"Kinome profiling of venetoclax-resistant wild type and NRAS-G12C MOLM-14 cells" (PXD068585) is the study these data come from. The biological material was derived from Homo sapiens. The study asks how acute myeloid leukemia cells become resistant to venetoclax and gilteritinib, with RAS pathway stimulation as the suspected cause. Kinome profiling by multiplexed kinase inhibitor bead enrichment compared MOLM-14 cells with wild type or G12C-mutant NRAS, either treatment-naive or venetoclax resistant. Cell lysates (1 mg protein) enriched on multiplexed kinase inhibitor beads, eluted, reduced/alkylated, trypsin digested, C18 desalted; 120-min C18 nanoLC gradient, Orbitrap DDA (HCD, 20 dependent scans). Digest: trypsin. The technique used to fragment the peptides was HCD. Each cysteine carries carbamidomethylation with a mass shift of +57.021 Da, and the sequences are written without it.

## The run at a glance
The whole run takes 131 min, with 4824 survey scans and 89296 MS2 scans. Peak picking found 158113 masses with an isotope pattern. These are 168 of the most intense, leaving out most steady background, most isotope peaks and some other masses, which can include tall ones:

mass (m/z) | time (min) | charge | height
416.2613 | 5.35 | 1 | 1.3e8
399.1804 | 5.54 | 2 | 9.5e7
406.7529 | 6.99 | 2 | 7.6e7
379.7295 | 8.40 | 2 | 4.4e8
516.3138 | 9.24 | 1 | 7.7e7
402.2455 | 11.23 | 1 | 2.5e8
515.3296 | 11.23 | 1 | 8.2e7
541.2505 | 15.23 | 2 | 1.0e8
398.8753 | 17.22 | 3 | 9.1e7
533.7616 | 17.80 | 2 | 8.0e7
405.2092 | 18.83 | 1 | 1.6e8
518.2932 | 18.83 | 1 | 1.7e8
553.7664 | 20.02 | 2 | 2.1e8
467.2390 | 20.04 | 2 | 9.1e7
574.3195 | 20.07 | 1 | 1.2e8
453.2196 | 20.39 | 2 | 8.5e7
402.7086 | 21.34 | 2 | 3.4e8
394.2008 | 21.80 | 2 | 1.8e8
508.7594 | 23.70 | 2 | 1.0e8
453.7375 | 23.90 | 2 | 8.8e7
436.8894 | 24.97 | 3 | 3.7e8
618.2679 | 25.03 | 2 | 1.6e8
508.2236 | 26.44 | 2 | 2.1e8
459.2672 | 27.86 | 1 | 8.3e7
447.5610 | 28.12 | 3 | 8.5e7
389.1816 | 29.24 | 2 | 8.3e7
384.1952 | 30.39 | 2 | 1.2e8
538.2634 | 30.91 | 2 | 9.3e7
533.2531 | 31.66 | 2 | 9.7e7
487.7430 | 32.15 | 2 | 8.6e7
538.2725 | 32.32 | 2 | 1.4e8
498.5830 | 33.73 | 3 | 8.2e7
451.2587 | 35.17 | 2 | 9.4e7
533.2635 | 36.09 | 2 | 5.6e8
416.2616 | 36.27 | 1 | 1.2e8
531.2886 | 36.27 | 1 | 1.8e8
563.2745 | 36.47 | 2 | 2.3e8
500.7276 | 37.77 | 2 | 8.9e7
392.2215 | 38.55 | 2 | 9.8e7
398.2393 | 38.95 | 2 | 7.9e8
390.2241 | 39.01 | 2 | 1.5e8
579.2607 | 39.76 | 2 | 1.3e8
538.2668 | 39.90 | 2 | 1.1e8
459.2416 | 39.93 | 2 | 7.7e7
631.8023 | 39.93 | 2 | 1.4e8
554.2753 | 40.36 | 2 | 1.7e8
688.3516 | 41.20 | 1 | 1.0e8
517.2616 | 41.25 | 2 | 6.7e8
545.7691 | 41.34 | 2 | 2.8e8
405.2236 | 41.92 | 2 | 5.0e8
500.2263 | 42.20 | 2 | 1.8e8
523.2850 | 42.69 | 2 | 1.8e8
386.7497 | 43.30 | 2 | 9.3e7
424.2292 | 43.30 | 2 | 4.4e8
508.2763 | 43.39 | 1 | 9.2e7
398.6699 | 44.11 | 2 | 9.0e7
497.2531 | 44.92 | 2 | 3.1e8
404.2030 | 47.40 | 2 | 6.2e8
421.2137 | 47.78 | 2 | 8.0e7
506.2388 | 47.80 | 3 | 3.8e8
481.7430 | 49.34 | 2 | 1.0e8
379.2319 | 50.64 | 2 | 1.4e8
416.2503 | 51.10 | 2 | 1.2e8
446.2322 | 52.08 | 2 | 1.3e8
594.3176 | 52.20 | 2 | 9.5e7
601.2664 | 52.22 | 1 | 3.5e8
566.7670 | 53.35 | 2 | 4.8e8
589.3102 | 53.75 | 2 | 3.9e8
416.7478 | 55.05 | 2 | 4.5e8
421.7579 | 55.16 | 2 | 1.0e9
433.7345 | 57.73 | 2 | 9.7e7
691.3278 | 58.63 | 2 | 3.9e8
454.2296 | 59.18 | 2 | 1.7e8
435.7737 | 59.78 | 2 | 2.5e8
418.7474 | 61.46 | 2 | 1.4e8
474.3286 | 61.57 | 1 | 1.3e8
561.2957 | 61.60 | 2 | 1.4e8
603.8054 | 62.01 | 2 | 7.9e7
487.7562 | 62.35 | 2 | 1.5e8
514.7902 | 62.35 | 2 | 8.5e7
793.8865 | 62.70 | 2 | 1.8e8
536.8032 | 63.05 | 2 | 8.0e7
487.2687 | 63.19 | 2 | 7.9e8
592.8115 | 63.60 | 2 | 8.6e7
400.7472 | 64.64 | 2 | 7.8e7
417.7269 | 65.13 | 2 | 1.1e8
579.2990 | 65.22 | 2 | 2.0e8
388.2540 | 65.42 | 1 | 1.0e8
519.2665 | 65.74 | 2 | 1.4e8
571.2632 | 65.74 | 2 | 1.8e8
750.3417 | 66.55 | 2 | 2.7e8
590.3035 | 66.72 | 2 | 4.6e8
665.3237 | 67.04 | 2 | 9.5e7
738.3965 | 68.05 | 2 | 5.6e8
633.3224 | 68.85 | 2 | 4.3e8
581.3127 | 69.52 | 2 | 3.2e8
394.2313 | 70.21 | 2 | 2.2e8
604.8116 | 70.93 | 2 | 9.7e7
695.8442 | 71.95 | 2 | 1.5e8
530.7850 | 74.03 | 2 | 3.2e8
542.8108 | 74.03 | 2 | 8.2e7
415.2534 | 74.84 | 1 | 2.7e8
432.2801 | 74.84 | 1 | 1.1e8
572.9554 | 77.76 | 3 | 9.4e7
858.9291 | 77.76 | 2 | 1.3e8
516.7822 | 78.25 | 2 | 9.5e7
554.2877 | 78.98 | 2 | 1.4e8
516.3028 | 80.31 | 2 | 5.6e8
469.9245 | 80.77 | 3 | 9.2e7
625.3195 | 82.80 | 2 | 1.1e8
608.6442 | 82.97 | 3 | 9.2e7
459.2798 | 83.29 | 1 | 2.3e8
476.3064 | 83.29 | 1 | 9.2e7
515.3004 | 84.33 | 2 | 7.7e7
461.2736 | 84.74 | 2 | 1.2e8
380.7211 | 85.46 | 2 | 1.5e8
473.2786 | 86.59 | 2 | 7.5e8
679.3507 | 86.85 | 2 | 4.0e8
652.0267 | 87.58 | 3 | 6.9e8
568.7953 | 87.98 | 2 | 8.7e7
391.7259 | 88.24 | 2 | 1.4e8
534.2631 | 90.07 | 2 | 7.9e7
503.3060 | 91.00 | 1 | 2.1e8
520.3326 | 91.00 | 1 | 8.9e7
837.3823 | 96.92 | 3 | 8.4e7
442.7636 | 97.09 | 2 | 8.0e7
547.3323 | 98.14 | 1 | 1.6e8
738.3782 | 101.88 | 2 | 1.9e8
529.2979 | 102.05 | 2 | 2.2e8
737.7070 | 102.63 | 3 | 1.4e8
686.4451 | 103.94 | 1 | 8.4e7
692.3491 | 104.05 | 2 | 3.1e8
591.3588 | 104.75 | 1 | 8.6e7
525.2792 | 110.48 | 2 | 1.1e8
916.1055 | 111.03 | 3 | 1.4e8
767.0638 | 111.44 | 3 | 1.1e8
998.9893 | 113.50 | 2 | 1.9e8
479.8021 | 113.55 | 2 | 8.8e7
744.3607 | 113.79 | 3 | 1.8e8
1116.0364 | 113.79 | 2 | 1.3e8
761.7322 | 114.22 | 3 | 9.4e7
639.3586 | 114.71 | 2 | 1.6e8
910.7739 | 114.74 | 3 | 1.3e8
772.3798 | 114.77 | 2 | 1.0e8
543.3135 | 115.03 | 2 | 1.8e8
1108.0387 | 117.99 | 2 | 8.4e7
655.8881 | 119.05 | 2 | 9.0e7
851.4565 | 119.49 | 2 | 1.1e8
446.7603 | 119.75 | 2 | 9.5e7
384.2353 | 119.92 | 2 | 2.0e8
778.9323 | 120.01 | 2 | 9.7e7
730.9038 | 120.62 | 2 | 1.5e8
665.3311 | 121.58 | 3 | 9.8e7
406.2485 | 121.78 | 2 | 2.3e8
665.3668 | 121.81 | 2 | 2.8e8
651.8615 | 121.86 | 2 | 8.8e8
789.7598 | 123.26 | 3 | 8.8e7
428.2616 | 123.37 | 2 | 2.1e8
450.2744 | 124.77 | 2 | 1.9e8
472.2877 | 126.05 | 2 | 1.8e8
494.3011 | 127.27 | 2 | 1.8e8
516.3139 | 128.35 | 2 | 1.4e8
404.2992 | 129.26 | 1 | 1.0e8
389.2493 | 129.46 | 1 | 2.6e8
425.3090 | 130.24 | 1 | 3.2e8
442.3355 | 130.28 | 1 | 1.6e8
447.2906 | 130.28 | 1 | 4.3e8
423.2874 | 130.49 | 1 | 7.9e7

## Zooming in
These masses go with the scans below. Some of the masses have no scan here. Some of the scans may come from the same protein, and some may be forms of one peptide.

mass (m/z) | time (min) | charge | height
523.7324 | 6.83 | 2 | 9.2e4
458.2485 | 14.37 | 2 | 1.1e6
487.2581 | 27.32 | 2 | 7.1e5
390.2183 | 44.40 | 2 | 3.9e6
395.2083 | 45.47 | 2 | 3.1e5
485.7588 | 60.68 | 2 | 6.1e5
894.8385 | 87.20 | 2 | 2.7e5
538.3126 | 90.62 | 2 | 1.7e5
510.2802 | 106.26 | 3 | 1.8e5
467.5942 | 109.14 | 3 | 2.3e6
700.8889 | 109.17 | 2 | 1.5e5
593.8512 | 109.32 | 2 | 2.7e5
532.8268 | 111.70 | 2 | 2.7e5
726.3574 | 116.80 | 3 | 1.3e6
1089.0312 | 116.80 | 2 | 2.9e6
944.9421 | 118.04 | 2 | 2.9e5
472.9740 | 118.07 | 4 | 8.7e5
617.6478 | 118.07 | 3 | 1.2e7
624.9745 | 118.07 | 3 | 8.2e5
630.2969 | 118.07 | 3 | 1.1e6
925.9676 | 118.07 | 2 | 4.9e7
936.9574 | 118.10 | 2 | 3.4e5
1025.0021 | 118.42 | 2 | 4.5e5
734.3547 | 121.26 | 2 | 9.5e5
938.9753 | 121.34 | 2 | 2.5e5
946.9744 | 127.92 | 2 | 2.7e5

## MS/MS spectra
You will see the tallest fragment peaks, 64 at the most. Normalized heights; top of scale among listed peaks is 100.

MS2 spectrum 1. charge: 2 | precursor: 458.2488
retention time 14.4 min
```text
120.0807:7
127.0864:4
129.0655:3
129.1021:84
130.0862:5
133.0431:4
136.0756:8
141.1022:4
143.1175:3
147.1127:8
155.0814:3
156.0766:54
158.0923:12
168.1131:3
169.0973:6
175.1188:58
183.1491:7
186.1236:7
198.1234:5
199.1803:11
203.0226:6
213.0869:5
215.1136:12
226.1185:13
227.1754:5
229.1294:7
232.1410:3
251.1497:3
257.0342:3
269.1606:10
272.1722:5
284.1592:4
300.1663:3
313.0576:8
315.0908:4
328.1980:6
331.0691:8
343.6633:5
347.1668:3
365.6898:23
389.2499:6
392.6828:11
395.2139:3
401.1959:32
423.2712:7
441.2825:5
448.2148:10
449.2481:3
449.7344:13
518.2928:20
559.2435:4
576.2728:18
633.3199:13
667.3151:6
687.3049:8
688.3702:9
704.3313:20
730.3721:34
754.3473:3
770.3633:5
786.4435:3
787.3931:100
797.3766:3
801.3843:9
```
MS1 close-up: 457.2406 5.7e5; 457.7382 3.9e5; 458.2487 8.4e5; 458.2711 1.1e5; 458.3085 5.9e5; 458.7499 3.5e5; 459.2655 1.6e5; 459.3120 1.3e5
Annotation: 158.0923 [y1-NH3+] | 168.1131 [b2-H2O+] | 169.0973 [b2-NH3+] | 175.1188 [y1+] | 186.1236 [b2+] | 365.6898 [y6++] | 389.2499 [y3+] | 449.7344 [p-NH3++] | 518.2928 [y4+] | 633.3199 [y5+] | 730.3721 [y6+] | 770.3633 [y7-NH3+] | 787.3931 [y7+]
Proposed peptide: KGPDETLR
Chance of being right: 99%

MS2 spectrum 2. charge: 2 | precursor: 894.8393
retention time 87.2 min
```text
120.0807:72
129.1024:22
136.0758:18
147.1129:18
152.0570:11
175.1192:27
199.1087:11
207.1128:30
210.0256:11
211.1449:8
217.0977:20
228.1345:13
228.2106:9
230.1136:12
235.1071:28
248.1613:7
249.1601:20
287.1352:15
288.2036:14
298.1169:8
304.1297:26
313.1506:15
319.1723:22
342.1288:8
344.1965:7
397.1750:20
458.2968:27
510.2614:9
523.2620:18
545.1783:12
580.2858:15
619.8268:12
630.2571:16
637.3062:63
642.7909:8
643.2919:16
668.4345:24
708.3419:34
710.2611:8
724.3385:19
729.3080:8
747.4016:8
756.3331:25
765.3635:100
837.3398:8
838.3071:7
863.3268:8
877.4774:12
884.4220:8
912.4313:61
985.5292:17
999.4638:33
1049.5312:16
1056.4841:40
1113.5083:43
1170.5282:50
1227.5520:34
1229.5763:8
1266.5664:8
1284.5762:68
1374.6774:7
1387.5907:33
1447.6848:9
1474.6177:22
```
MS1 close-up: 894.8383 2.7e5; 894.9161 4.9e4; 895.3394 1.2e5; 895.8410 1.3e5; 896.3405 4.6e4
Annotation: none made
Proposed peptide: unknown

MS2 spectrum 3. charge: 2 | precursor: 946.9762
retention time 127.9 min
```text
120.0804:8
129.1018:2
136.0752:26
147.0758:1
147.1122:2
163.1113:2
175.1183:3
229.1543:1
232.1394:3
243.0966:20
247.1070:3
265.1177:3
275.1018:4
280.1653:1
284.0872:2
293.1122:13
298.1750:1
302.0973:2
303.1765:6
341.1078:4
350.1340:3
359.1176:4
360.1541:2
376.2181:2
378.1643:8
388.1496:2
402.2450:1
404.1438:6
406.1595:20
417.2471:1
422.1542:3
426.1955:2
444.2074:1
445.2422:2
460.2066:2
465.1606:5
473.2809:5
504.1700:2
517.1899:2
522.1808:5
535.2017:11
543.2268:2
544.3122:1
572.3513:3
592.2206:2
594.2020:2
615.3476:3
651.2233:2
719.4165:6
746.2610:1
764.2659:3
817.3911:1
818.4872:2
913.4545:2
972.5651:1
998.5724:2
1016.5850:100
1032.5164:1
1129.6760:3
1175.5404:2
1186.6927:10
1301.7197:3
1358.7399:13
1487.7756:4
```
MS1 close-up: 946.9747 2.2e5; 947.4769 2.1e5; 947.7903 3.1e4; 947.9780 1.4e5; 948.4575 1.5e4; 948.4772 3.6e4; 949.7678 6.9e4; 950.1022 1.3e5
Annotation: 120.0804 [F immonium] | 136.0752 [Y immonium] | 175.1183 [y1+] | 232.1394 [y2+] | 243.0966 [b2+] | 265.1177 [int EY-CO] | 275.1018 [int EY-H2O] | 280.1653 [int PTV-H2O] | 284.0872 [int EGD-H2O] | 293.1122 [int EY] | 298.1750 [int PTV] | 302.0973 [int EGD] | 303.1765 [y3+] | 350.1340 [int YEG] | 359.1176 [int EGDG] | 378.1643 [a3+] | 388.1496 [b3-H2O+] | 402.2450 [y4+] | 404.1438 [int EYE-H2O] | 406.1595 [b3+] | 417.2471 [int VFVA] | 422.1542 [int EYE] | 445.2422 [int PTVF] | 465.1606 [int YEGD] | 473.2809 [y5+] | 517.1899 [b4-H2O+] | 535.2017 [b4+] | 544.3122 [int PTVFV] | 572.3513 [y6+] | 592.2206 [b5+] | 615.3476 [int PTVFVA] | 719.4165 [y7+] | 746.2610 [b7-H2O+] | 764.2659 [b7+] | 818.4872 [y8+] | 998.5724 [y10-H2O+] | 1016.5850 [y10+] | 1129.6760 [y11+] | 1186.6927 [y12+] | 1301.7197 [y13+] | 1358.7399 [y14+] | 1487.7756 [y15+]
Proposed peptide: (ac)-AEYEGDGIPTVFVAVAGR
Chance of being right: 85%

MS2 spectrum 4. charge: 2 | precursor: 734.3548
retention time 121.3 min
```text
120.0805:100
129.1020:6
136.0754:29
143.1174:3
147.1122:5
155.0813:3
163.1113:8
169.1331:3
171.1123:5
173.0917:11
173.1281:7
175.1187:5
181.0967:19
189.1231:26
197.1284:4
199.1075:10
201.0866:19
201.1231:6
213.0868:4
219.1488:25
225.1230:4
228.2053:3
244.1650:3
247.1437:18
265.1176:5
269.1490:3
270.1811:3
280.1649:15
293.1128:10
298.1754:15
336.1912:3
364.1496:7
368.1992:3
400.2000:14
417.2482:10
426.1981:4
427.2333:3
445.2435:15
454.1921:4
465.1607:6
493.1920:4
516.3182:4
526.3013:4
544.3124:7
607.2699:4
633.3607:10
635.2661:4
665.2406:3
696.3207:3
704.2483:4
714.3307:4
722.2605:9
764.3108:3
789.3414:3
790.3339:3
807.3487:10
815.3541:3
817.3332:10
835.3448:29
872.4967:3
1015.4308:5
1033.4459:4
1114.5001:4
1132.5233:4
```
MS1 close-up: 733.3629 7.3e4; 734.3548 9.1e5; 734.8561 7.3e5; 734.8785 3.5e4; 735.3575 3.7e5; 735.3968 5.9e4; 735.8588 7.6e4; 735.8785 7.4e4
Annotation: 120.0805 [F immonium] | 136.0754 [Y immonium] | 171.1123 [y2-H2O+] | 173.0917 [a2+] | 173.1281 [int TV-CO] | 181.0967 [int PT-H2O] | 189.1231 [y2+] | 199.1075 [int PT] | 201.0866 [b2+] | 201.1231 [int TV] | 219.1488 [int VF-CO] | 247.1437 [int VF] | 265.1176 [int EY-CO] | 280.1649 [int PTV-H2O] | 293.1128 [int EY] | 298.1754 [int PTV] | 336.1912 [y3+] | 364.1496 [b3+] | 417.2482 [y4-H2O+] | 445.2435 [int PTVF] | 465.1607 [int YEGD] | 493.1920 [b4+] | 544.3124 [int PTVFV] | 633.3607 [y6+] | 665.2406 [b6+] | 704.2483 [b7-H2O+] | 722.2605 [b7+] | 807.3487 [a8+] | 817.3332 [b8-H2O+] | 835.3448 [b8+] | 1015.4308 [b10-H2O+] | 1033.4459 [b10+] | 1114.5001 [b11-H2O+] | 1132.5233 [b11+]
Proposed peptide: AEYEGDGIPTVFVA
Chance of being right: 99%

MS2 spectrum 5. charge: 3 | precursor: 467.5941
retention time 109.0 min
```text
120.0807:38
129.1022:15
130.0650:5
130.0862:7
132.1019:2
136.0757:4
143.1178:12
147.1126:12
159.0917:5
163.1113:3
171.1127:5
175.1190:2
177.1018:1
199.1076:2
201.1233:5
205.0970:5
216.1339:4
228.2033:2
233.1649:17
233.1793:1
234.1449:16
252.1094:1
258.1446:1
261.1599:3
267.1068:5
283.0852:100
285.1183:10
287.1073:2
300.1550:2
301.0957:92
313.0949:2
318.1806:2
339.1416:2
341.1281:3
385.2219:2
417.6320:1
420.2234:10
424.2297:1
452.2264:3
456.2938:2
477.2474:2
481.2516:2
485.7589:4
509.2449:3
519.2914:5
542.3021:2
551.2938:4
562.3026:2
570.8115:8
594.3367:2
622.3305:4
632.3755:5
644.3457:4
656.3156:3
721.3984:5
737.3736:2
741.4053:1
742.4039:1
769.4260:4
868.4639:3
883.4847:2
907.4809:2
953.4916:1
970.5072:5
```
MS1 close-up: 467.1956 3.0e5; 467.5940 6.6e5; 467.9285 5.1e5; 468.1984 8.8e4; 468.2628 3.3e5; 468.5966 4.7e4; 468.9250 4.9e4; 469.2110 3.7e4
Annotation: 120.0807 [F immonium] | 129.1022 [y1-H2O+] | 130.0862 [y1-NH3+] | 147.1126 [y1+] | 159.0917 [W immonium] | 216.1339 [y2-H2O+] | 233.1649 [a2+] | 234.1449 [y2+] | 258.1446 [int GLS] | 261.1599 [b2+] | 318.1806 [b3+] | 339.1416 [int SNH] | 385.2219 [y6++] | 420.2234 [y3+] | 452.2264 [int LSNH] | 477.2474 [y8-NH3++] | 485.7589 [y8++] | 519.2914 [y4+] | 542.3021 [y9++] | 562.3026 [y10-NH3++] | 570.8115 [y10++] | 632.3755 [y5+] | 644.3457 [y11++] | 883.4847 [y7+] | 953.4916 [y8-NH3+] | 970.5072 [y8+]
Proposed peptide: IFGLSNHLVWSK
Chance of being right: 99%

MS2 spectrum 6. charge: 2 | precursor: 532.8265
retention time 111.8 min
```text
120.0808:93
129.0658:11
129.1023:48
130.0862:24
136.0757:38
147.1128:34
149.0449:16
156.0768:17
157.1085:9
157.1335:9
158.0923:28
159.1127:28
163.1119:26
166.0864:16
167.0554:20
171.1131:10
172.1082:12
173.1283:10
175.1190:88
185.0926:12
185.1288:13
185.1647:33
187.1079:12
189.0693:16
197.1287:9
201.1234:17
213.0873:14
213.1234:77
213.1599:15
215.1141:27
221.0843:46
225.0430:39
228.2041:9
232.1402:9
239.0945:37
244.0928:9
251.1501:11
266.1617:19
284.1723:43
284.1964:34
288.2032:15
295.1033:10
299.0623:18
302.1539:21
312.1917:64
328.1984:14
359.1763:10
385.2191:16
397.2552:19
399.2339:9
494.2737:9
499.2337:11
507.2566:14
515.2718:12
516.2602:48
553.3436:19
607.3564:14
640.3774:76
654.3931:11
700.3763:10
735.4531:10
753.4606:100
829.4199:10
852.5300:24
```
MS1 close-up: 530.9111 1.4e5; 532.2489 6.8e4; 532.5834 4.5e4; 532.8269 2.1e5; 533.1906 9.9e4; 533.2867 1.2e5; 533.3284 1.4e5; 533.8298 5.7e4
Annotation: 129.1023 [y1-H2O+] | 130.0862 [y1-NH3+] | 147.1128 [y1+] | 185.1288 [a2+] | 213.1234 [b2+] | 266.1617 [y2-H2O+] | 284.1723 [y2+] | 284.1964 [a3+] | 312.1917 [b3+] | 397.2552 [y3+] | 553.3436 [y5+] | 640.3774 [y6+] | 735.4531 [y7-H2O+] | 753.4606 [y7+] | 852.5300 [y8+]
Proposed peptide: (ac)-GLVLSGVLHK
Chance of being right: 85%

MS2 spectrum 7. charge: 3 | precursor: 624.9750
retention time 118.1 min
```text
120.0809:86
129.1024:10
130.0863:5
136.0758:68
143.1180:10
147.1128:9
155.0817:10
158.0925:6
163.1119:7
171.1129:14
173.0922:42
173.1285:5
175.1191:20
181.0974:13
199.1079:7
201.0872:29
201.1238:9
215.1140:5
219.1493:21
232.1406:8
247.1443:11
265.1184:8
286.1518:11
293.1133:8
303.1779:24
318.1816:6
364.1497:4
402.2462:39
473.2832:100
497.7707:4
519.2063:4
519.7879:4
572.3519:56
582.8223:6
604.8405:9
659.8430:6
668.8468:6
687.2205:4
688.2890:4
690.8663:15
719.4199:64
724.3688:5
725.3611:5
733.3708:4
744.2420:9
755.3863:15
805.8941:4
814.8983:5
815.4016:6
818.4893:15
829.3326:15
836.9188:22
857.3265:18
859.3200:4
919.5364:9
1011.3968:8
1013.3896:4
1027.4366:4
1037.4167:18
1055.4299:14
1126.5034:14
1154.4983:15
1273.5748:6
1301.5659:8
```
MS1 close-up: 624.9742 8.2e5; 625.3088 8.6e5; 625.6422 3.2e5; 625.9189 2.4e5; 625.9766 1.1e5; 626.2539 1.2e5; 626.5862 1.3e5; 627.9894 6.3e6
Compared with scan 3, the neutral mass is about 20.03 Da lighter. Recurring here: that scan's y1+, y2+, y3+, y4+, y5+, y6+, y7+ and y8+. Shifted by that mass: scan 3's b7+ to 744.2420.
Annotation: 120.0809 [F immonium] | 136.0758 [Y immonium] | 143.1180 [int GI-CO] | 158.0925 [y1-NH3+] | 171.1129 [int GI] | 173.0922 [a2+] | 173.1285 [int TV-CO] | 175.1191 [y1+] | 181.0974 [int PT-H2O] | 199.1079 [int PT] | 201.0872 [b2+] | 201.1238 [int TV] | 215.1140 [y2-NH3+] | 219.1493 [int VF-CO] | 232.1406 [y2+] | 247.1443 [int VF] | 265.1184 [int EY-CO] | 286.1518 [y3-NH3+] | 293.1133 [int EY] | 303.1779 [y3+] | 318.1816 [int FVA] | 364.1497 [b3+] | 402.2462 [y4+] | 473.2832 [y5+] | 572.3519 [y6+] | 687.2205 [b6+] | 690.8663 [y14++] | 719.4199 [y7+] | 744.2420 [b7+] | 755.3863 [y15++] | 818.4893 [y8+] | 829.3326 [a8+] | 836.9188 [y16++] | 857.3265 [b8+] | 919.5364 [y9+] | 1027.4366 [a10+] | 1037.4167 [b10-H2O+] | 1055.4299 [b10+] | 1126.5034 [a11+] | 1154.4983 [b11+] | 1273.5748 [a12+] | 1301.5659 [b12+]
Proposed peptide: AEYEGDGIPTVFVAVAGR, carrying a sodium ion in place of a proton (+21.982 Da) at an undetermined site
Chance of being right: 90%

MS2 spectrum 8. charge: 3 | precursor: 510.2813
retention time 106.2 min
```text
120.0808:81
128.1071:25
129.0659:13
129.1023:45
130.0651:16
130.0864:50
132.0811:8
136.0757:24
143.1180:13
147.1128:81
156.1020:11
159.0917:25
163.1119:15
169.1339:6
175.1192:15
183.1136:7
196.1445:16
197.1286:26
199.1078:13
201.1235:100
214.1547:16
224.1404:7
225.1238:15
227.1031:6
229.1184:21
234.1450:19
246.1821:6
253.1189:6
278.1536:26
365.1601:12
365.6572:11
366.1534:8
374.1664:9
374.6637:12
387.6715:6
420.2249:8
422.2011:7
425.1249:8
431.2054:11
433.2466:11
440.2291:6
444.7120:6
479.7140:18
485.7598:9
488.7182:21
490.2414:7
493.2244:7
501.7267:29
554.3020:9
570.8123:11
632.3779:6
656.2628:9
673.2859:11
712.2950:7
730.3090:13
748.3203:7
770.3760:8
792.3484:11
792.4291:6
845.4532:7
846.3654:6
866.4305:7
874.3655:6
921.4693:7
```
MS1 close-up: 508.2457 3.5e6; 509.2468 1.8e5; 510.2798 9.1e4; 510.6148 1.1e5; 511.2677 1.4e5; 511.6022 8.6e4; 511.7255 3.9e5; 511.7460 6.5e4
Relative to scan 5, this peptide measures about 128.06 Da heavier. The peaks in common include scan 5's y1+, y2+, y3+, y5+, y8++ and y10++.
Annotation: 120.0808 [F immonium] | 129.1023 [y1-H2O+] | 130.0864 [y1-NH3+] | 147.1128 [y1+] | 159.0917 [W immonium] | 214.1547 [a2+] | 224.1404 [b2-H2O+] | 225.1238 [b2-NH3+] | 234.1450 [y2+] | 420.2249 [y3+] | 440.2291 [b8-H2O++] | 485.7598 [y8++] | 570.8123 [y10++] | 632.3779 [y5+]
Proposed peptide: QIFGLSNHLVWSK
Chance of being right: 99%

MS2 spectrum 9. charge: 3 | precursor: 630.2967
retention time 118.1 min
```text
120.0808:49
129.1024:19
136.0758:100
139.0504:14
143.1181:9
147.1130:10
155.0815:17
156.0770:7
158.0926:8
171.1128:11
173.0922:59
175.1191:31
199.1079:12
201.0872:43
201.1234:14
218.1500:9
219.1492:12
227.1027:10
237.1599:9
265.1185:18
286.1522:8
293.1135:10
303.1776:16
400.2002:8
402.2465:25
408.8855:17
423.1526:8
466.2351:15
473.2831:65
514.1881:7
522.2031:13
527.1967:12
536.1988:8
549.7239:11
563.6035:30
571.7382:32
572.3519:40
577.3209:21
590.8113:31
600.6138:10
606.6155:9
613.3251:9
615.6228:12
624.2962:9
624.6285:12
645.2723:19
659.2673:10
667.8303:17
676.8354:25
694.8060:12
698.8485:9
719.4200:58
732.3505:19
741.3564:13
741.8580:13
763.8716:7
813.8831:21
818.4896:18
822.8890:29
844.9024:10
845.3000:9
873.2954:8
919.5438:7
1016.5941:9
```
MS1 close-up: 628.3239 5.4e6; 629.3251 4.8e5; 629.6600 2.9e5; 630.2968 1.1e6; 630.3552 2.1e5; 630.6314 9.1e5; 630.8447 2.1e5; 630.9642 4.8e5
Against scan 3, the neutral mass is about 4.07 Da lighter. Recurring here: scan 3's y1+, y3+, y4+, y5+, y6+, y7+, y8+ and y10+.
Annotation: 120.0808 [F immonium] | 136.0758 [Y immonium] | 143.1181 [int GI-CO] | 158.0926 [y1-NH3+] | 171.1128 [int GI] | 173.0922 [a2+] | 175.1191 [y1+] | 199.1079 [int PT] | 201.0872 [b2+] | 201.1234 [int TV] | 265.1185 [int EY-CO] | 286.1522 [y3-NH3+] | 293.1135 [int EY] | 303.1776 [y3+] | 402.2465 [y4+] | 473.2831 [y5+] | 563.6035 [y16+++] | 572.3519 [y6+] | 606.6155 [y17+++] | 624.2962 [p-H2O+++] | 624.6285 [p-H2O+++ isotope] | 698.8485 [y14++] | 719.4200 [y7+] | 818.4896 [y8+] | 844.9024 [y16++] | 845.3000 [a8+] | 873.2954 [b8+] | 919.5438 [y9+] | 1016.5941 [y10+]
Proposed peptide: AEYEGDGIPTVFVAVAGR plus a calcium ion in place of two protons (+37.947 Da), site not determined
Chance of being right: 90%

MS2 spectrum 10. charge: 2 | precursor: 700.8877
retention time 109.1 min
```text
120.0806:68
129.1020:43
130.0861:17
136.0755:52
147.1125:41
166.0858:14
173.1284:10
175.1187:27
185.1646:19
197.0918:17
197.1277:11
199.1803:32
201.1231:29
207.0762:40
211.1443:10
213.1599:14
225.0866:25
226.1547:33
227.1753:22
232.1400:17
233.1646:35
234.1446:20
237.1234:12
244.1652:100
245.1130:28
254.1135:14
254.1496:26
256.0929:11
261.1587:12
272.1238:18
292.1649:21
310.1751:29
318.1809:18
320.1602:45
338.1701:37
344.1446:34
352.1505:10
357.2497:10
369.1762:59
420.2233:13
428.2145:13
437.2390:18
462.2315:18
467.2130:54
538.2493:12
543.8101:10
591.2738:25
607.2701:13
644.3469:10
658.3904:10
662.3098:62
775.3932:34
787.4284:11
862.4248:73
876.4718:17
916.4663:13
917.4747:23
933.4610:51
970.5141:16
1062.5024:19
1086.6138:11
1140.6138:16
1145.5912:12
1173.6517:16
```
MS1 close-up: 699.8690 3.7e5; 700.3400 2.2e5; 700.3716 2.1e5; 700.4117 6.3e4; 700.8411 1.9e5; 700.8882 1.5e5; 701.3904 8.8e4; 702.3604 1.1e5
Same neutral mass as scan 5, in a different charge state and at about the same time. Recurring here: that scan's b2+, b3+, y1+, y2+, y3+, y8+ and y11++.
Annotation: 120.0806 [F immonium] | 129.1020 [y1-H2O+] | 130.0861 [y1-NH3+] | 147.1125 [y1+] | 233.1646 [a2+] | 234.1446 [y2+] | 261.1587 [b2+] | 318.1809 [b3+] | 420.2233 [y3+] | 644.3469 [y11++] | 970.5141 [y8+] | 1140.6138 [y10+]
Proposed peptide: IFGLSNHLVWSK
Chance of being right: 90%

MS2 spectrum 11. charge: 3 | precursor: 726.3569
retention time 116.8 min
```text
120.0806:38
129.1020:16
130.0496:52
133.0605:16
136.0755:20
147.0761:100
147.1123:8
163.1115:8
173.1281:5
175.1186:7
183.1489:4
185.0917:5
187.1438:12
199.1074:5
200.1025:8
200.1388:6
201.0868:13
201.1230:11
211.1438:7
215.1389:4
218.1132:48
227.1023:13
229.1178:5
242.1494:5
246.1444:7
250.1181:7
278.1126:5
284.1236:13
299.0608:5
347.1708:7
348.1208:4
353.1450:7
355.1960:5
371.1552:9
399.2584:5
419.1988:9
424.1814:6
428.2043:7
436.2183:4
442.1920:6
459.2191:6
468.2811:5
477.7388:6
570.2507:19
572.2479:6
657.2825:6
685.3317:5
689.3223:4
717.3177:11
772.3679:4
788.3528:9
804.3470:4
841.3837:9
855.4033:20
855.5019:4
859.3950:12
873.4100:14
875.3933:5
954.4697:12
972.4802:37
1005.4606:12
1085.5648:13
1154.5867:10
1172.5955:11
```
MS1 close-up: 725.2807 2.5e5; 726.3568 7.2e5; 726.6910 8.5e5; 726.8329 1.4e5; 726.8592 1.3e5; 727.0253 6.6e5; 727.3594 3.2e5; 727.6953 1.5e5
Annotation: 120.0806 [F immonium] | 130.0496 [y1-NH3+] | 147.0761 [y1+] | 173.1281 [int TV-CO] | 183.1489 [a2+] | 185.0917 [int PS] | 199.1074 [int PE-CO] | 200.1025 [y2-H2O+] | 201.0868 [y2-NH3+] | 201.1230 [int TV] | 211.1438 [b2+] | 218.1132 [y2+] | 227.1023 [int PE] | 284.1236 [int PEG] | 347.1708 [int AQF] | 355.1960 [b4+] | 371.1552 [int SPEG] | 436.2183 [y4+] | 442.1920 [int PEGSA] | 468.2811 [b5+] | 570.2507 [int PEGSAQ] | 572.2479 [int PSGLGC] | 685.3317 [b7+] | 772.3679 [b8+] | 855.4033 [b9-H2O+] | 873.4100 [b9+] | 954.4697 [b10-H2O+] | 972.4802 [b10+] | 1005.4606 [y10+] | 1085.5648 [b11+] | 1154.5867 [b12-H2O+] | 1172.5955 [b12+]
Proposed peptide: LPSGLGCSTVLSPEGSAQFAAQ
Chance of being right: 99%

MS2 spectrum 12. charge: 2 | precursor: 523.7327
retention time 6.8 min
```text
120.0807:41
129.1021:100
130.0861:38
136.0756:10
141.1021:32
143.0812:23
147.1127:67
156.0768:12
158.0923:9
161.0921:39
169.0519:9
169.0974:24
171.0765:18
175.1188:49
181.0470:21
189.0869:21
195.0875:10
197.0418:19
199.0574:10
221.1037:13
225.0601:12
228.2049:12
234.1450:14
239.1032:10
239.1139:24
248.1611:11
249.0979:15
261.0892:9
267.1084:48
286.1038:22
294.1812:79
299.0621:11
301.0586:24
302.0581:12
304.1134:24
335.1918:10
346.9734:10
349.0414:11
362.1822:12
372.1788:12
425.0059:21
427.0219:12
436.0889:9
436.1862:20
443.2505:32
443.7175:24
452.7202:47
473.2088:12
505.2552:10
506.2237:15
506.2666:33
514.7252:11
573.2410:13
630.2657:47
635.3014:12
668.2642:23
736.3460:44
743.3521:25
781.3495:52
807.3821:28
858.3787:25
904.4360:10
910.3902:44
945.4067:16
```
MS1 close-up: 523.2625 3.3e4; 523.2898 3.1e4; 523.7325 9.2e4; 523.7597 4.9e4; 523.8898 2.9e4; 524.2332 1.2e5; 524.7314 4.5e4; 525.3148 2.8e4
Annotation: 129.1021 [y1-H2O+] | 130.0861 [y1-NH3+] | 147.1127 [y1+] | 161.0921 [a2+] | 171.0765 [b2-H2O+] | 189.0869 [b2+] | 286.1038 [b3-H2O+] | 304.1134 [b3+] | 372.1788 [y6++] | 436.1862 [y3+] | 473.2088 [y8++] | 514.7252 [p-H2O++] | 573.2410 [y4+] | 630.2657 [y5+] | 743.3521 [y6+] | 858.3787 [y7+] | 945.4067 [y8+]
Proposed peptide: TSDLGHCEK
Chance of being right: 99%

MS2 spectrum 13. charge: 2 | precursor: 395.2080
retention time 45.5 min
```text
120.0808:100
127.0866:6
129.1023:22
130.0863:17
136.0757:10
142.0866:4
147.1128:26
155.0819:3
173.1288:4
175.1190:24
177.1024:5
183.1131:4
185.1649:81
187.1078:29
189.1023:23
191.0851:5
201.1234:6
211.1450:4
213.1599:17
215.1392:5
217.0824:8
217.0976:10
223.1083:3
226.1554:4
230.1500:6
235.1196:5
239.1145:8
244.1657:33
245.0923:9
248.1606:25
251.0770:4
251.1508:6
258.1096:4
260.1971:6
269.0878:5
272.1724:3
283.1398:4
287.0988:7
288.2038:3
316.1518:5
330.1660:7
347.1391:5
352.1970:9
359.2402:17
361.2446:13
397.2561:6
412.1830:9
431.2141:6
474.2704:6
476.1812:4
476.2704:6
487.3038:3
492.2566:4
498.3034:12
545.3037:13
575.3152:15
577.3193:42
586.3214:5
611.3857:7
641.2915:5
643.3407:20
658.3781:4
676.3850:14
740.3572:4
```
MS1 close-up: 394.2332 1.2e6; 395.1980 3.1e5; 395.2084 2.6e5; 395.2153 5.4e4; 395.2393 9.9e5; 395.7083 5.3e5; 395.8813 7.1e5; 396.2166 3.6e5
Annotation: 175.1190 [y1+] | 187.1078 [a2+] | 288.2038 [y2+] | 316.1518 [b3+] | 359.2402 [y3+] | 474.2704 [y4+] | 575.3152 [y5+]
Proposed peptide: DVTDAIR
Chance of being right: 90%
Probably mixed in: M(ox)AQEVLTHLK/3 at m/z 395.88, with 147.1128 [y1+] | 260.1971 [y2+] | 347.1391 [b3+] | 397.2561 [y3+] | 476.1812 [b4+] | 498.3034 [y4+] | 611.3857 [y5+]

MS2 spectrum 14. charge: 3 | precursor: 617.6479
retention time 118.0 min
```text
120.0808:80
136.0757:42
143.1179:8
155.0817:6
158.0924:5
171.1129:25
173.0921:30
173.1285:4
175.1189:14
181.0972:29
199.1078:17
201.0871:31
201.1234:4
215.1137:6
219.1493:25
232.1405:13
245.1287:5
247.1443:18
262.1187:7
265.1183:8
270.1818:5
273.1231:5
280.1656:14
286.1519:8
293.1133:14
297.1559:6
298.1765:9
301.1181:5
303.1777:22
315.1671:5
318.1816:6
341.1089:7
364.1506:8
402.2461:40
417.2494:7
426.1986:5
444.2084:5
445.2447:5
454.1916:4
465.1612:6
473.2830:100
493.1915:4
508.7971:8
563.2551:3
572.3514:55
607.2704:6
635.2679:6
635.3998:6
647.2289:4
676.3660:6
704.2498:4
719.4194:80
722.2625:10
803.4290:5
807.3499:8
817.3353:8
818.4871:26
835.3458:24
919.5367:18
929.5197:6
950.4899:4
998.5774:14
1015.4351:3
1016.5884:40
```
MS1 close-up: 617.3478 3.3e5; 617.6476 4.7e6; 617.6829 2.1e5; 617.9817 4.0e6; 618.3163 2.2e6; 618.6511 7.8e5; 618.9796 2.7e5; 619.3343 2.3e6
Against scan 7, the neutral mass is about 21.98 Da lighter. The peaks in common include that scan's y2+, y3+, y4+, y5+, y6+, y7+, y8+ and y9+. Shifted by that mass: that scan's b7+ to 722.2625, b8+ to 835.3458.
Annotation: 120.0808 [F immonium] | 136.0757 [Y immonium] | 143.1179 [int GI-CO] | 158.0924 [y1-NH3+] | 171.1129 [int GI] | 173.0921 [a2+] | 173.1285 [int TV-CO] | 175.1189 [y1+] | 181.0972 [int PT-H2O] | 199.1078 [int PT] | 201.0871 [b2+] | 201.1234 [int TV] | 215.1137 [y2-NH3+] | 219.1493 [int VF-CO] | 232.1405 [y2+] | 247.1443 [int VF] | 265.1183 [int EY-CO] | 270.1818 [int VAV] | 280.1656 [int PTV-H2O] | 286.1519 [y3-NH3+] | 293.1133 [int EY] | 298.1765 [int PTV] | 303.1777 [y3+] | 318.1816 [int FVA] | 364.1506 [b3+] | 402.2461 [y4+] | 417.2494 [int VFVA] | 445.2447 [int PTVF] | 465.1612 [int YEGD] | 473.2830 [y5+] | 493.1915 [b4+] | 508.7971 [y10++] | 572.3514 [y6+] | 647.2289 [b6-H2O+] | 704.2498 [b7-H2O+] | 719.4194 [y7+] | 722.2625 [b7+] | 807.3499 [a8+] | 817.3353 [b8-H2O+] | 818.4871 [y8+] | 835.3458 [b8+] | 919.5367 [y9+] | 998.5774 [y10-H2O+] | 1015.4351 [b10-H2O+] | 1016.5884 [y10+]
Proposed peptide: AEYEGDGIPTVFVAVAGR
Chance of being right: 99%

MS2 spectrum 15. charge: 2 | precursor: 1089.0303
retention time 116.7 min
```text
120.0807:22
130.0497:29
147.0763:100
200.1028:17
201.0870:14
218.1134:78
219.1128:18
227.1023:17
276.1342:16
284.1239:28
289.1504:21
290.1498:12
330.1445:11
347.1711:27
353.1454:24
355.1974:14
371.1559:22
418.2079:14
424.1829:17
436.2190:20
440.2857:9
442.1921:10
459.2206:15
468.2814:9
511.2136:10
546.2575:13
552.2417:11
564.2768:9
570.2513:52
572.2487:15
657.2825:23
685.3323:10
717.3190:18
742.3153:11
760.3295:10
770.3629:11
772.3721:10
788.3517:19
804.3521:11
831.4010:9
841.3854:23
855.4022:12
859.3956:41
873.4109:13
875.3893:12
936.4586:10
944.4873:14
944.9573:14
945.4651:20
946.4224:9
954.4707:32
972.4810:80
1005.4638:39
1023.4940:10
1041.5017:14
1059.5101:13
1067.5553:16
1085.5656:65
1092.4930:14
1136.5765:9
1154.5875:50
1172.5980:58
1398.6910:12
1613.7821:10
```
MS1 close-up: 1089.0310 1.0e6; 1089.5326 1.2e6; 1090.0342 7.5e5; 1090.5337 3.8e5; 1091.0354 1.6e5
Same neutral mass as scan 11, in a different charge state and at about the same time. Recurring here: that scan's b9+, b10+, b11+, b12+, y1+, y2+, y4+ and y10+.
Annotation: 120.0807 [F immonium] | 130.0497 [y1-NH3+] | 147.0763 [y1+] | 200.1028 [y2-H2O+] | 201.0870 [y2-NH3+] | 218.1134 [y2+] | 219.1128 [int FA] | 227.1023 [int PE] | 276.1342 [int QF] | 284.1239 [int PEG] | 289.1504 [y3+] | 290.1498 [int FAA] | 347.1711 [int AQF] | 355.1974 [b4+] | 371.1559 [int SPEG] | 418.2079 [y4-H2O+] | 436.2190 [y4+] | 440.2857 [a5+] | 442.1921 [int PEGSA] | 468.2814 [b5+] | 564.2768 [y5+] | 570.2513 [int PEGSAQ] | 572.2487 [int PSGLGC] | 685.3323 [b7+] | 772.3721 [b8+] | 855.4022 [b9-H2O+] | 873.4109 [b9+] | 944.4873 [a10+] | 954.4707 [b10-H2O+] | 972.4810 [b10+] | 1005.4638 [y10+] | 1067.5553 [b11-H2O+] | 1085.5656 [b11+] | 1092.4930 [y11+] | 1154.5875 [b12-H2O+] | 1172.5980 [b12+] | 1398.6910 [b14+] | 1613.7821 [b17+]
Proposed peptide: LPSGLGCSTVLSPEGSAQFAAQ
Chance of being right: 99%

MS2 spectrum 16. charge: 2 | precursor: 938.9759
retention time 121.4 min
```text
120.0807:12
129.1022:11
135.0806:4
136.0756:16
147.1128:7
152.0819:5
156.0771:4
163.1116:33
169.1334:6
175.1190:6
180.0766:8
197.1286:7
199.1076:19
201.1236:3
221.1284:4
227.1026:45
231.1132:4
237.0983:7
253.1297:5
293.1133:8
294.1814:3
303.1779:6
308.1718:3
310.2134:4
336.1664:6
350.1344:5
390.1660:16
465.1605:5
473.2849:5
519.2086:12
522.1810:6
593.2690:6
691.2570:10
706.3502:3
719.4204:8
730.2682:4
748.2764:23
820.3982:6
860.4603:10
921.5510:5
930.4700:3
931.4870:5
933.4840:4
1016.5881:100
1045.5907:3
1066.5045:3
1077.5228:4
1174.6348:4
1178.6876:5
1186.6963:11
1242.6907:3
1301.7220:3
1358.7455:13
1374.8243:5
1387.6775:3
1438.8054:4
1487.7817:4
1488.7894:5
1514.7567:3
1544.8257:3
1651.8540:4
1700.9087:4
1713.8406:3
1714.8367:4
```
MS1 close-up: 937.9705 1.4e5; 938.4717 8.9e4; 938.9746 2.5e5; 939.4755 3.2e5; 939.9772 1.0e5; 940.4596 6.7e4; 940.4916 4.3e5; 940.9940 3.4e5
Relative to scan 14, this peptide measures about 26.02 Da heavier. The peaks in common include that scan's y1+, y3+, y5+, y7+ and y10+. Shifted by that mass: scan 14's b2+ to 227.1026, b3+ to 390.1660, b4+ to 519.2086, b7+ to 748.2764.
Annotation: 120.0807 [F immonium] | 136.0756 [Y immonium] | 175.1190 [y1+] | 199.1076 [a2+] | 201.1236 [int TV] | 227.1026 [b2+] | 293.1133 [int EY] | 303.1779 [y3+] | 350.1344 [int YEG] | 390.1660 [b3+] | 465.1605 [int YEGD] | 473.2849 [y5+] | 519.2086 [b4+] | 691.2570 [b6+] | 719.4204 [y7+] | 730.2682 [b7-H2O+] | 748.2764 [b7+] | 930.4700 [p-NH3++] | 1016.5881 [y10+] | 1186.6963 [y12+] | 1301.7220 [y13+] | 1358.7455 [y14+] | 1487.7817 [y15+] | 1488.7894 [y15+ isotope]
Proposed peptide: (+26)-AEYEGDGIPTVFVAVAGR
Chance of being right: 90%

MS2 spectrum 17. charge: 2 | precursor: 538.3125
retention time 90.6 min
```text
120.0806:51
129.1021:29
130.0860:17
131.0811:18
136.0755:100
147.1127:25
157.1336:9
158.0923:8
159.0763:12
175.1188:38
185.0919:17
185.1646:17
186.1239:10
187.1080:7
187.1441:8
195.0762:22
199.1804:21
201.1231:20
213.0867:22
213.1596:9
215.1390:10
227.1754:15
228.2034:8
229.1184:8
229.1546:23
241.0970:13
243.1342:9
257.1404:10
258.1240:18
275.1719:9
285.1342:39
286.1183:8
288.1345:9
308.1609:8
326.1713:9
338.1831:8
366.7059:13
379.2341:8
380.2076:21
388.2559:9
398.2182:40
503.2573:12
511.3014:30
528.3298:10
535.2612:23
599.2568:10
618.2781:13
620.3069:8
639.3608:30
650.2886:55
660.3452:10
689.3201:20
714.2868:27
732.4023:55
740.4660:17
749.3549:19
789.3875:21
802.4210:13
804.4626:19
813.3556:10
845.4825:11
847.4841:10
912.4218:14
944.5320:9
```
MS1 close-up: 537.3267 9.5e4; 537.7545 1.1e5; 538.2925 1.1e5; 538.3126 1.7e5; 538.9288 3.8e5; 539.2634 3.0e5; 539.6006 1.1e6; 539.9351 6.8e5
Annotation: 129.1021 [y1-H2O+] | 130.0860 [y1-NH3+] | 131.0811 [a2+] | 147.1127 [y1+] | 159.0763 [b2+] | 201.1231 [y2-NH3+] | 275.1719 [y3+] | 388.2559 [y4+] | 740.4660 [y8-CH4SO+] | 804.4626 [y8+]
Proposed peptide: SALGM(ox)VLLGAK
Chance of being right: 80%

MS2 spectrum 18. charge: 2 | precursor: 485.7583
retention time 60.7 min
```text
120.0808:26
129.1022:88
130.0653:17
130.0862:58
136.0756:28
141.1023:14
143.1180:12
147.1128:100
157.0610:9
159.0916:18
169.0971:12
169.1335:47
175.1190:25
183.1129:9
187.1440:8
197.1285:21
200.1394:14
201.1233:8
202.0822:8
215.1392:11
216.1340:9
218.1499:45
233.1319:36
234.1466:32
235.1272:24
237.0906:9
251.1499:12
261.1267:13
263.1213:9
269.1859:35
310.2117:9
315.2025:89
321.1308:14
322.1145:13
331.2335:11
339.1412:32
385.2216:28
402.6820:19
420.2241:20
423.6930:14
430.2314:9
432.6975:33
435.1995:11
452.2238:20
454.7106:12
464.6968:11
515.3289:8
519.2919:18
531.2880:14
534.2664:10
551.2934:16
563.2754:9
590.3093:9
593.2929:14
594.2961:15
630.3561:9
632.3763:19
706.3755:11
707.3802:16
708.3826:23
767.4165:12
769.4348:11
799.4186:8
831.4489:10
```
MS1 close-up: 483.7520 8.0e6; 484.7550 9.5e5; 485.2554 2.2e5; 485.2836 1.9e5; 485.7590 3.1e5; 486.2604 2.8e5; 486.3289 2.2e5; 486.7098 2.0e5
Relative to scan 5, the neutral mass is about 430.26 Da lighter. Shared peaks include that scan's y1+, y2+, y3+, y4+, y5+ and y6++.
Annotation: 129.1022 [y1-H2O+] | 130.0862 [y1-NH3+] | 147.1128 [y1+] | 159.0916 [W immonium] | 202.0822 [b2+] | 216.1340 [y2-H2O+] | 234.1466 [y2+] | 321.1308 [b3-H2O+] | 322.1145 [b3-NH3+] | 339.1412 [b3+] | 385.2216 [y6++] | 420.2241 [y3+] | 435.1995 [b4-NH3+] | 452.2238 [b4+] | 519.2919 [y4+] | 534.2664 [b5-NH3+] | 551.2934 [b5+] | 632.3763 [y5+] | 769.4348 [y6+]
Proposed peptide: SNHLVWSK
Chance of being right: 99%

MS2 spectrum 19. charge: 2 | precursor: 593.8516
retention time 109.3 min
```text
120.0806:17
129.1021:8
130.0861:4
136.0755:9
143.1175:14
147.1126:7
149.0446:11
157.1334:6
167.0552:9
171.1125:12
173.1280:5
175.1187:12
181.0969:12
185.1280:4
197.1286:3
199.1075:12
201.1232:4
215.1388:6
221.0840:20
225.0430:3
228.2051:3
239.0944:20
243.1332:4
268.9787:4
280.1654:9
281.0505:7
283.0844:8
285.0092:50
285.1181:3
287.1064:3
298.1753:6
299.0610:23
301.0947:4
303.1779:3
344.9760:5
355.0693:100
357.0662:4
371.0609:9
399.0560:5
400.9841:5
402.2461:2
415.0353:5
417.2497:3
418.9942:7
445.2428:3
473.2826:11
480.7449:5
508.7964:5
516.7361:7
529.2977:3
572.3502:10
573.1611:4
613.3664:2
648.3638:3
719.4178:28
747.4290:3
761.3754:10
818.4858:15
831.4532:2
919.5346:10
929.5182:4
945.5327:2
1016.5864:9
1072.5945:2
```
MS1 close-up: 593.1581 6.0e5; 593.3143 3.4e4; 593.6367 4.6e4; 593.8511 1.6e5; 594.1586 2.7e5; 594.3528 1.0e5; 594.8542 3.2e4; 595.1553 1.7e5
Relative to scan 14, the neutral mass is about 664.23 Da lighter. Shared peaks include that scan's y4+, y5+, y6+, y7+, y8+, y9+, y10+ and y10++. Moved by the same mass: that scan's b8+ to 171.1125 (b2+ here).
Annotation: 120.0806 [F immonium] | 143.1175 [a2+] | 171.1125 [b2+] | 175.1187 [y1+] | 280.1654 [int PTV-H2O] | 298.1753 [int PTV] | 303.1779 [y3+] | 402.2461 [y4+] | 417.2497 [int VFVA] | 445.2428 [int PTVF] | 473.2826 [y5+] | 508.7964 [y10++] | 572.3502 [y6+] | 719.4178 [y7+] | 818.4858 [y8+] | 919.5346 [y9+] | 1016.5864 [y10+]
Proposed peptide: GIPTVFVAVAGR
Chance of being right: 99%

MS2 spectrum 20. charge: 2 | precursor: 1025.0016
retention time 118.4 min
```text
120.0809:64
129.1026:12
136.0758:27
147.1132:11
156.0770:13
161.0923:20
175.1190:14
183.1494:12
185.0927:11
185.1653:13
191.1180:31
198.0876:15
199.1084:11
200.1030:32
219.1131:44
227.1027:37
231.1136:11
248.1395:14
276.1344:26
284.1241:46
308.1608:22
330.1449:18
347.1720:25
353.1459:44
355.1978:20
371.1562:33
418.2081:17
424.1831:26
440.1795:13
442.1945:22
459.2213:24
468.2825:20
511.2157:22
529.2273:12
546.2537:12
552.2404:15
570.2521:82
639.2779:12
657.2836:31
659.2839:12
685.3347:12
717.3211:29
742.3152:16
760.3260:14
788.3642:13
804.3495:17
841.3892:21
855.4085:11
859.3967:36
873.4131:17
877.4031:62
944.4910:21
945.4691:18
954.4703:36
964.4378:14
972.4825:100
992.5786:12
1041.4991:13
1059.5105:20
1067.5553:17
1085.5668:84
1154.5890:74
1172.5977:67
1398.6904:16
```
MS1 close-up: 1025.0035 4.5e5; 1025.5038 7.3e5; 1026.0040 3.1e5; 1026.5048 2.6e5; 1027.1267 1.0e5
Compared with scan 15, this peptide measures about 128.06 Da lighter. The peaks in common include scan 15's b4+, b5+, b7+, b9+, b10+, b11+, b12+ and b14+. Shifted by that mass: scan 15's y3+ to 161.0923 (y2+ here), y4+ to 308.1608 (y3+ here), y10+ to 877.4031 (y9+ here), y11+ to 964.4378 (y10+ here).
Annotation: 120.0809 [F immonium] | 161.0923 [y2+] | 183.1494 [a2+] | 185.0927 [int PS] | 191.1180 [int FA-CO] | 199.1084 [int PE-CO] | 200.1030 [int AQ] | 219.1131 [int FA] | 227.1027 [int PE] | 248.1395 [int QF-CO] | 276.1344 [int QF] | 284.1241 [int PEG] | 308.1608 [y3+] | 347.1720 [int AQF] | 355.1978 [b4+] | 371.1562 [int SPEG] | 418.2081 [y4-H2O+] | 442.1945 [int PEGSA] | 468.2825 [b5+] | 570.2521 [int PEGSAQ] | 685.3347 [b7+] | 855.4085 [b9-H2O+] | 859.3967 [y9-H2O+] | 873.4131 [b9+] | 877.4031 [y9+] | 944.4910 [a10+] | 954.4703 [b10-H2O+] | 964.4378 [y10+] | 972.4825 [b10+] | 1059.5105 [y11-H2O+] | 1067.5553 [b11-H2O+] | 1085.5668 [b11+] | 1154.5890 [b12-H2O+] | 1172.5977 [b12+] | 1398.6904 [b14+]
Proposed peptide: LPSGLGCSTVLSPEGSAQFAA
Chance of being right: 99%

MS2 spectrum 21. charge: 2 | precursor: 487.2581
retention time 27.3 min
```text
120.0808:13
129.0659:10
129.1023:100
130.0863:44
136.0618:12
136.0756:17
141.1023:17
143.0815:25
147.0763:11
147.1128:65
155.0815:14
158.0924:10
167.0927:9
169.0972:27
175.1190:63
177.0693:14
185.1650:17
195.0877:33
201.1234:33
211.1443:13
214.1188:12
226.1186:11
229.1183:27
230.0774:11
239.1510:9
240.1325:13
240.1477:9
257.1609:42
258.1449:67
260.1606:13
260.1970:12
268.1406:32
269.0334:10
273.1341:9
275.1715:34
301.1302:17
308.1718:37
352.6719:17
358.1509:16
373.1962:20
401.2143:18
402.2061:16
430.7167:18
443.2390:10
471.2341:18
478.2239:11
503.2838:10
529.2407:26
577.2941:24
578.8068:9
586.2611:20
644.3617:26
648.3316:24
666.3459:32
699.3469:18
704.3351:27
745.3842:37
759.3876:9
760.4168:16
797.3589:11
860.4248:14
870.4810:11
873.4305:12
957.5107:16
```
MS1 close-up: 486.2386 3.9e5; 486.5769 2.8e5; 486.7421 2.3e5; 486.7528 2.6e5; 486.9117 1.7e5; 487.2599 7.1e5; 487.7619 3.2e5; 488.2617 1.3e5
Annotation: 129.1023 [y1-H2O+] | 130.0863 [y1-NH3+] | 136.0756 [Y immonium] | 147.1128 [y1+] | 257.1609 [y2-H2O+] | 258.1449 [y2-NH3+] | 275.1715 [y2+] | 308.1718 [b3+] | 402.2061 [y6++] | 443.2390 [a4+] | 471.2341 [b4+] | 503.2838 [y4+] | 529.2407 [int LHYD] | 586.2611 [b5+] | 648.3316 [y5-H2O+] | 666.3459 [y5+] | 699.3469 [b6+]
Proposed peptide: GLHYDIQK
Chance of being right: 95%

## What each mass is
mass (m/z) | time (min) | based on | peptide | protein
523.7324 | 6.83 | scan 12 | TSDLGHCEK | PAICS
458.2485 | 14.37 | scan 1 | KGPDETLR | PAICS
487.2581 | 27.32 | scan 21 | GLHYDIQK | NT5DC2
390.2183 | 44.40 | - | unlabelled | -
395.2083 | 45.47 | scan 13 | DVTDAIR | NT5DC2 (or a close relative)
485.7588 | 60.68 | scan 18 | SNHLVWSK | PAICS
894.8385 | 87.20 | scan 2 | unlabelled | -
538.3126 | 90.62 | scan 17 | SALGM(ox)VLLGAK (uncertain) | SERPINB3 (or a close relative), if the peptide is right
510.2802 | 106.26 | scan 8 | QIFGLSNHLVWSK | PAICS
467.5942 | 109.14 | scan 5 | IFGLSNHLVWSK | PAICS
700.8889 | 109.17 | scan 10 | IFGLSNHLVWSK | PAICS
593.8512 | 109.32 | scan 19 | GIPTVFVAVAGR | PAICS
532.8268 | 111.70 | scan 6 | (ac)-GLVLSGVLHK | SERPINB3
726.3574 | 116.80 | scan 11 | LPSGLGCSTVLSPEGSAQFAAQ | PAICS
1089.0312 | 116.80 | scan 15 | LPSGLGCSTVLSPEGSAQFAAQ | PAICS
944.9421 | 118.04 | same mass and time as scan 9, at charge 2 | AEYEGDGIPTVFVAVAGR plus a calcium ion in place of two protons (+37.947 Da), site not determined | PAICS
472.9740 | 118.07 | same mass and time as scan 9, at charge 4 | AEYEGDGIPTVFVAVAGR + a calcium ion in place of two protons (+37.947 Da) (site open) | PAICS
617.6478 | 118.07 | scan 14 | AEYEGDGIPTVFVAVAGR | PAICS
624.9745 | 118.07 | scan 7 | AEYEGDGIPTVFVAVAGR + a sodium ion in place of a proton (+21.982 Da) (site open) | PAICS
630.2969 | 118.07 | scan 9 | AEYEGDGIPTVFVAVAGR plus a calcium ion in place of two protons (+37.947 Da), site not determined | PAICS
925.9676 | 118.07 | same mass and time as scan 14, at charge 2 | AEYEGDGIPTVFVAVAGR | PAICS
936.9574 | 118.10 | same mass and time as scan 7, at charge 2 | AEYEGDGIPTVFVAVAGR + a sodium ion in place of a proton (+21.982 Da) (site open) | PAICS
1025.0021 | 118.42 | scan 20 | LPSGLGCSTVLSPEGSAQFAA | PAICS
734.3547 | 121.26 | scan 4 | AEYEGDGIPTVFVA | PAICS
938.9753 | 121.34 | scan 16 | (+26)-AEYEGDGIPTVFVAVAGR | PAICS
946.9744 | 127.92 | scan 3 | (ac)-AEYEGDGIPTVFVAVAGR | PAICS

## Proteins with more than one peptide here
- Scans 1, 3, 4, 5, 7, 8, 9, 10, 11, 12, 14, 15, 16, 18, 19 and 20: 10 peptides of Bifunctional phosphoribosylaminoimidazole carboxylase/phosphoribosylaminoimidazole succinocarboxamide synthetase (PAICS, P22234). These scans cover residues 275-283, 304-311, 314-331 and 368-401 of its 425 residues.
- Scans 13 and 21: 2 peptides of 5'-nucleotidase domain-containing protein 2 (NT5DC2, Q9H857). These scans cover residues 120-127 and 218-224 of its 520 residues. 1 of the peptides could also come from a close relative.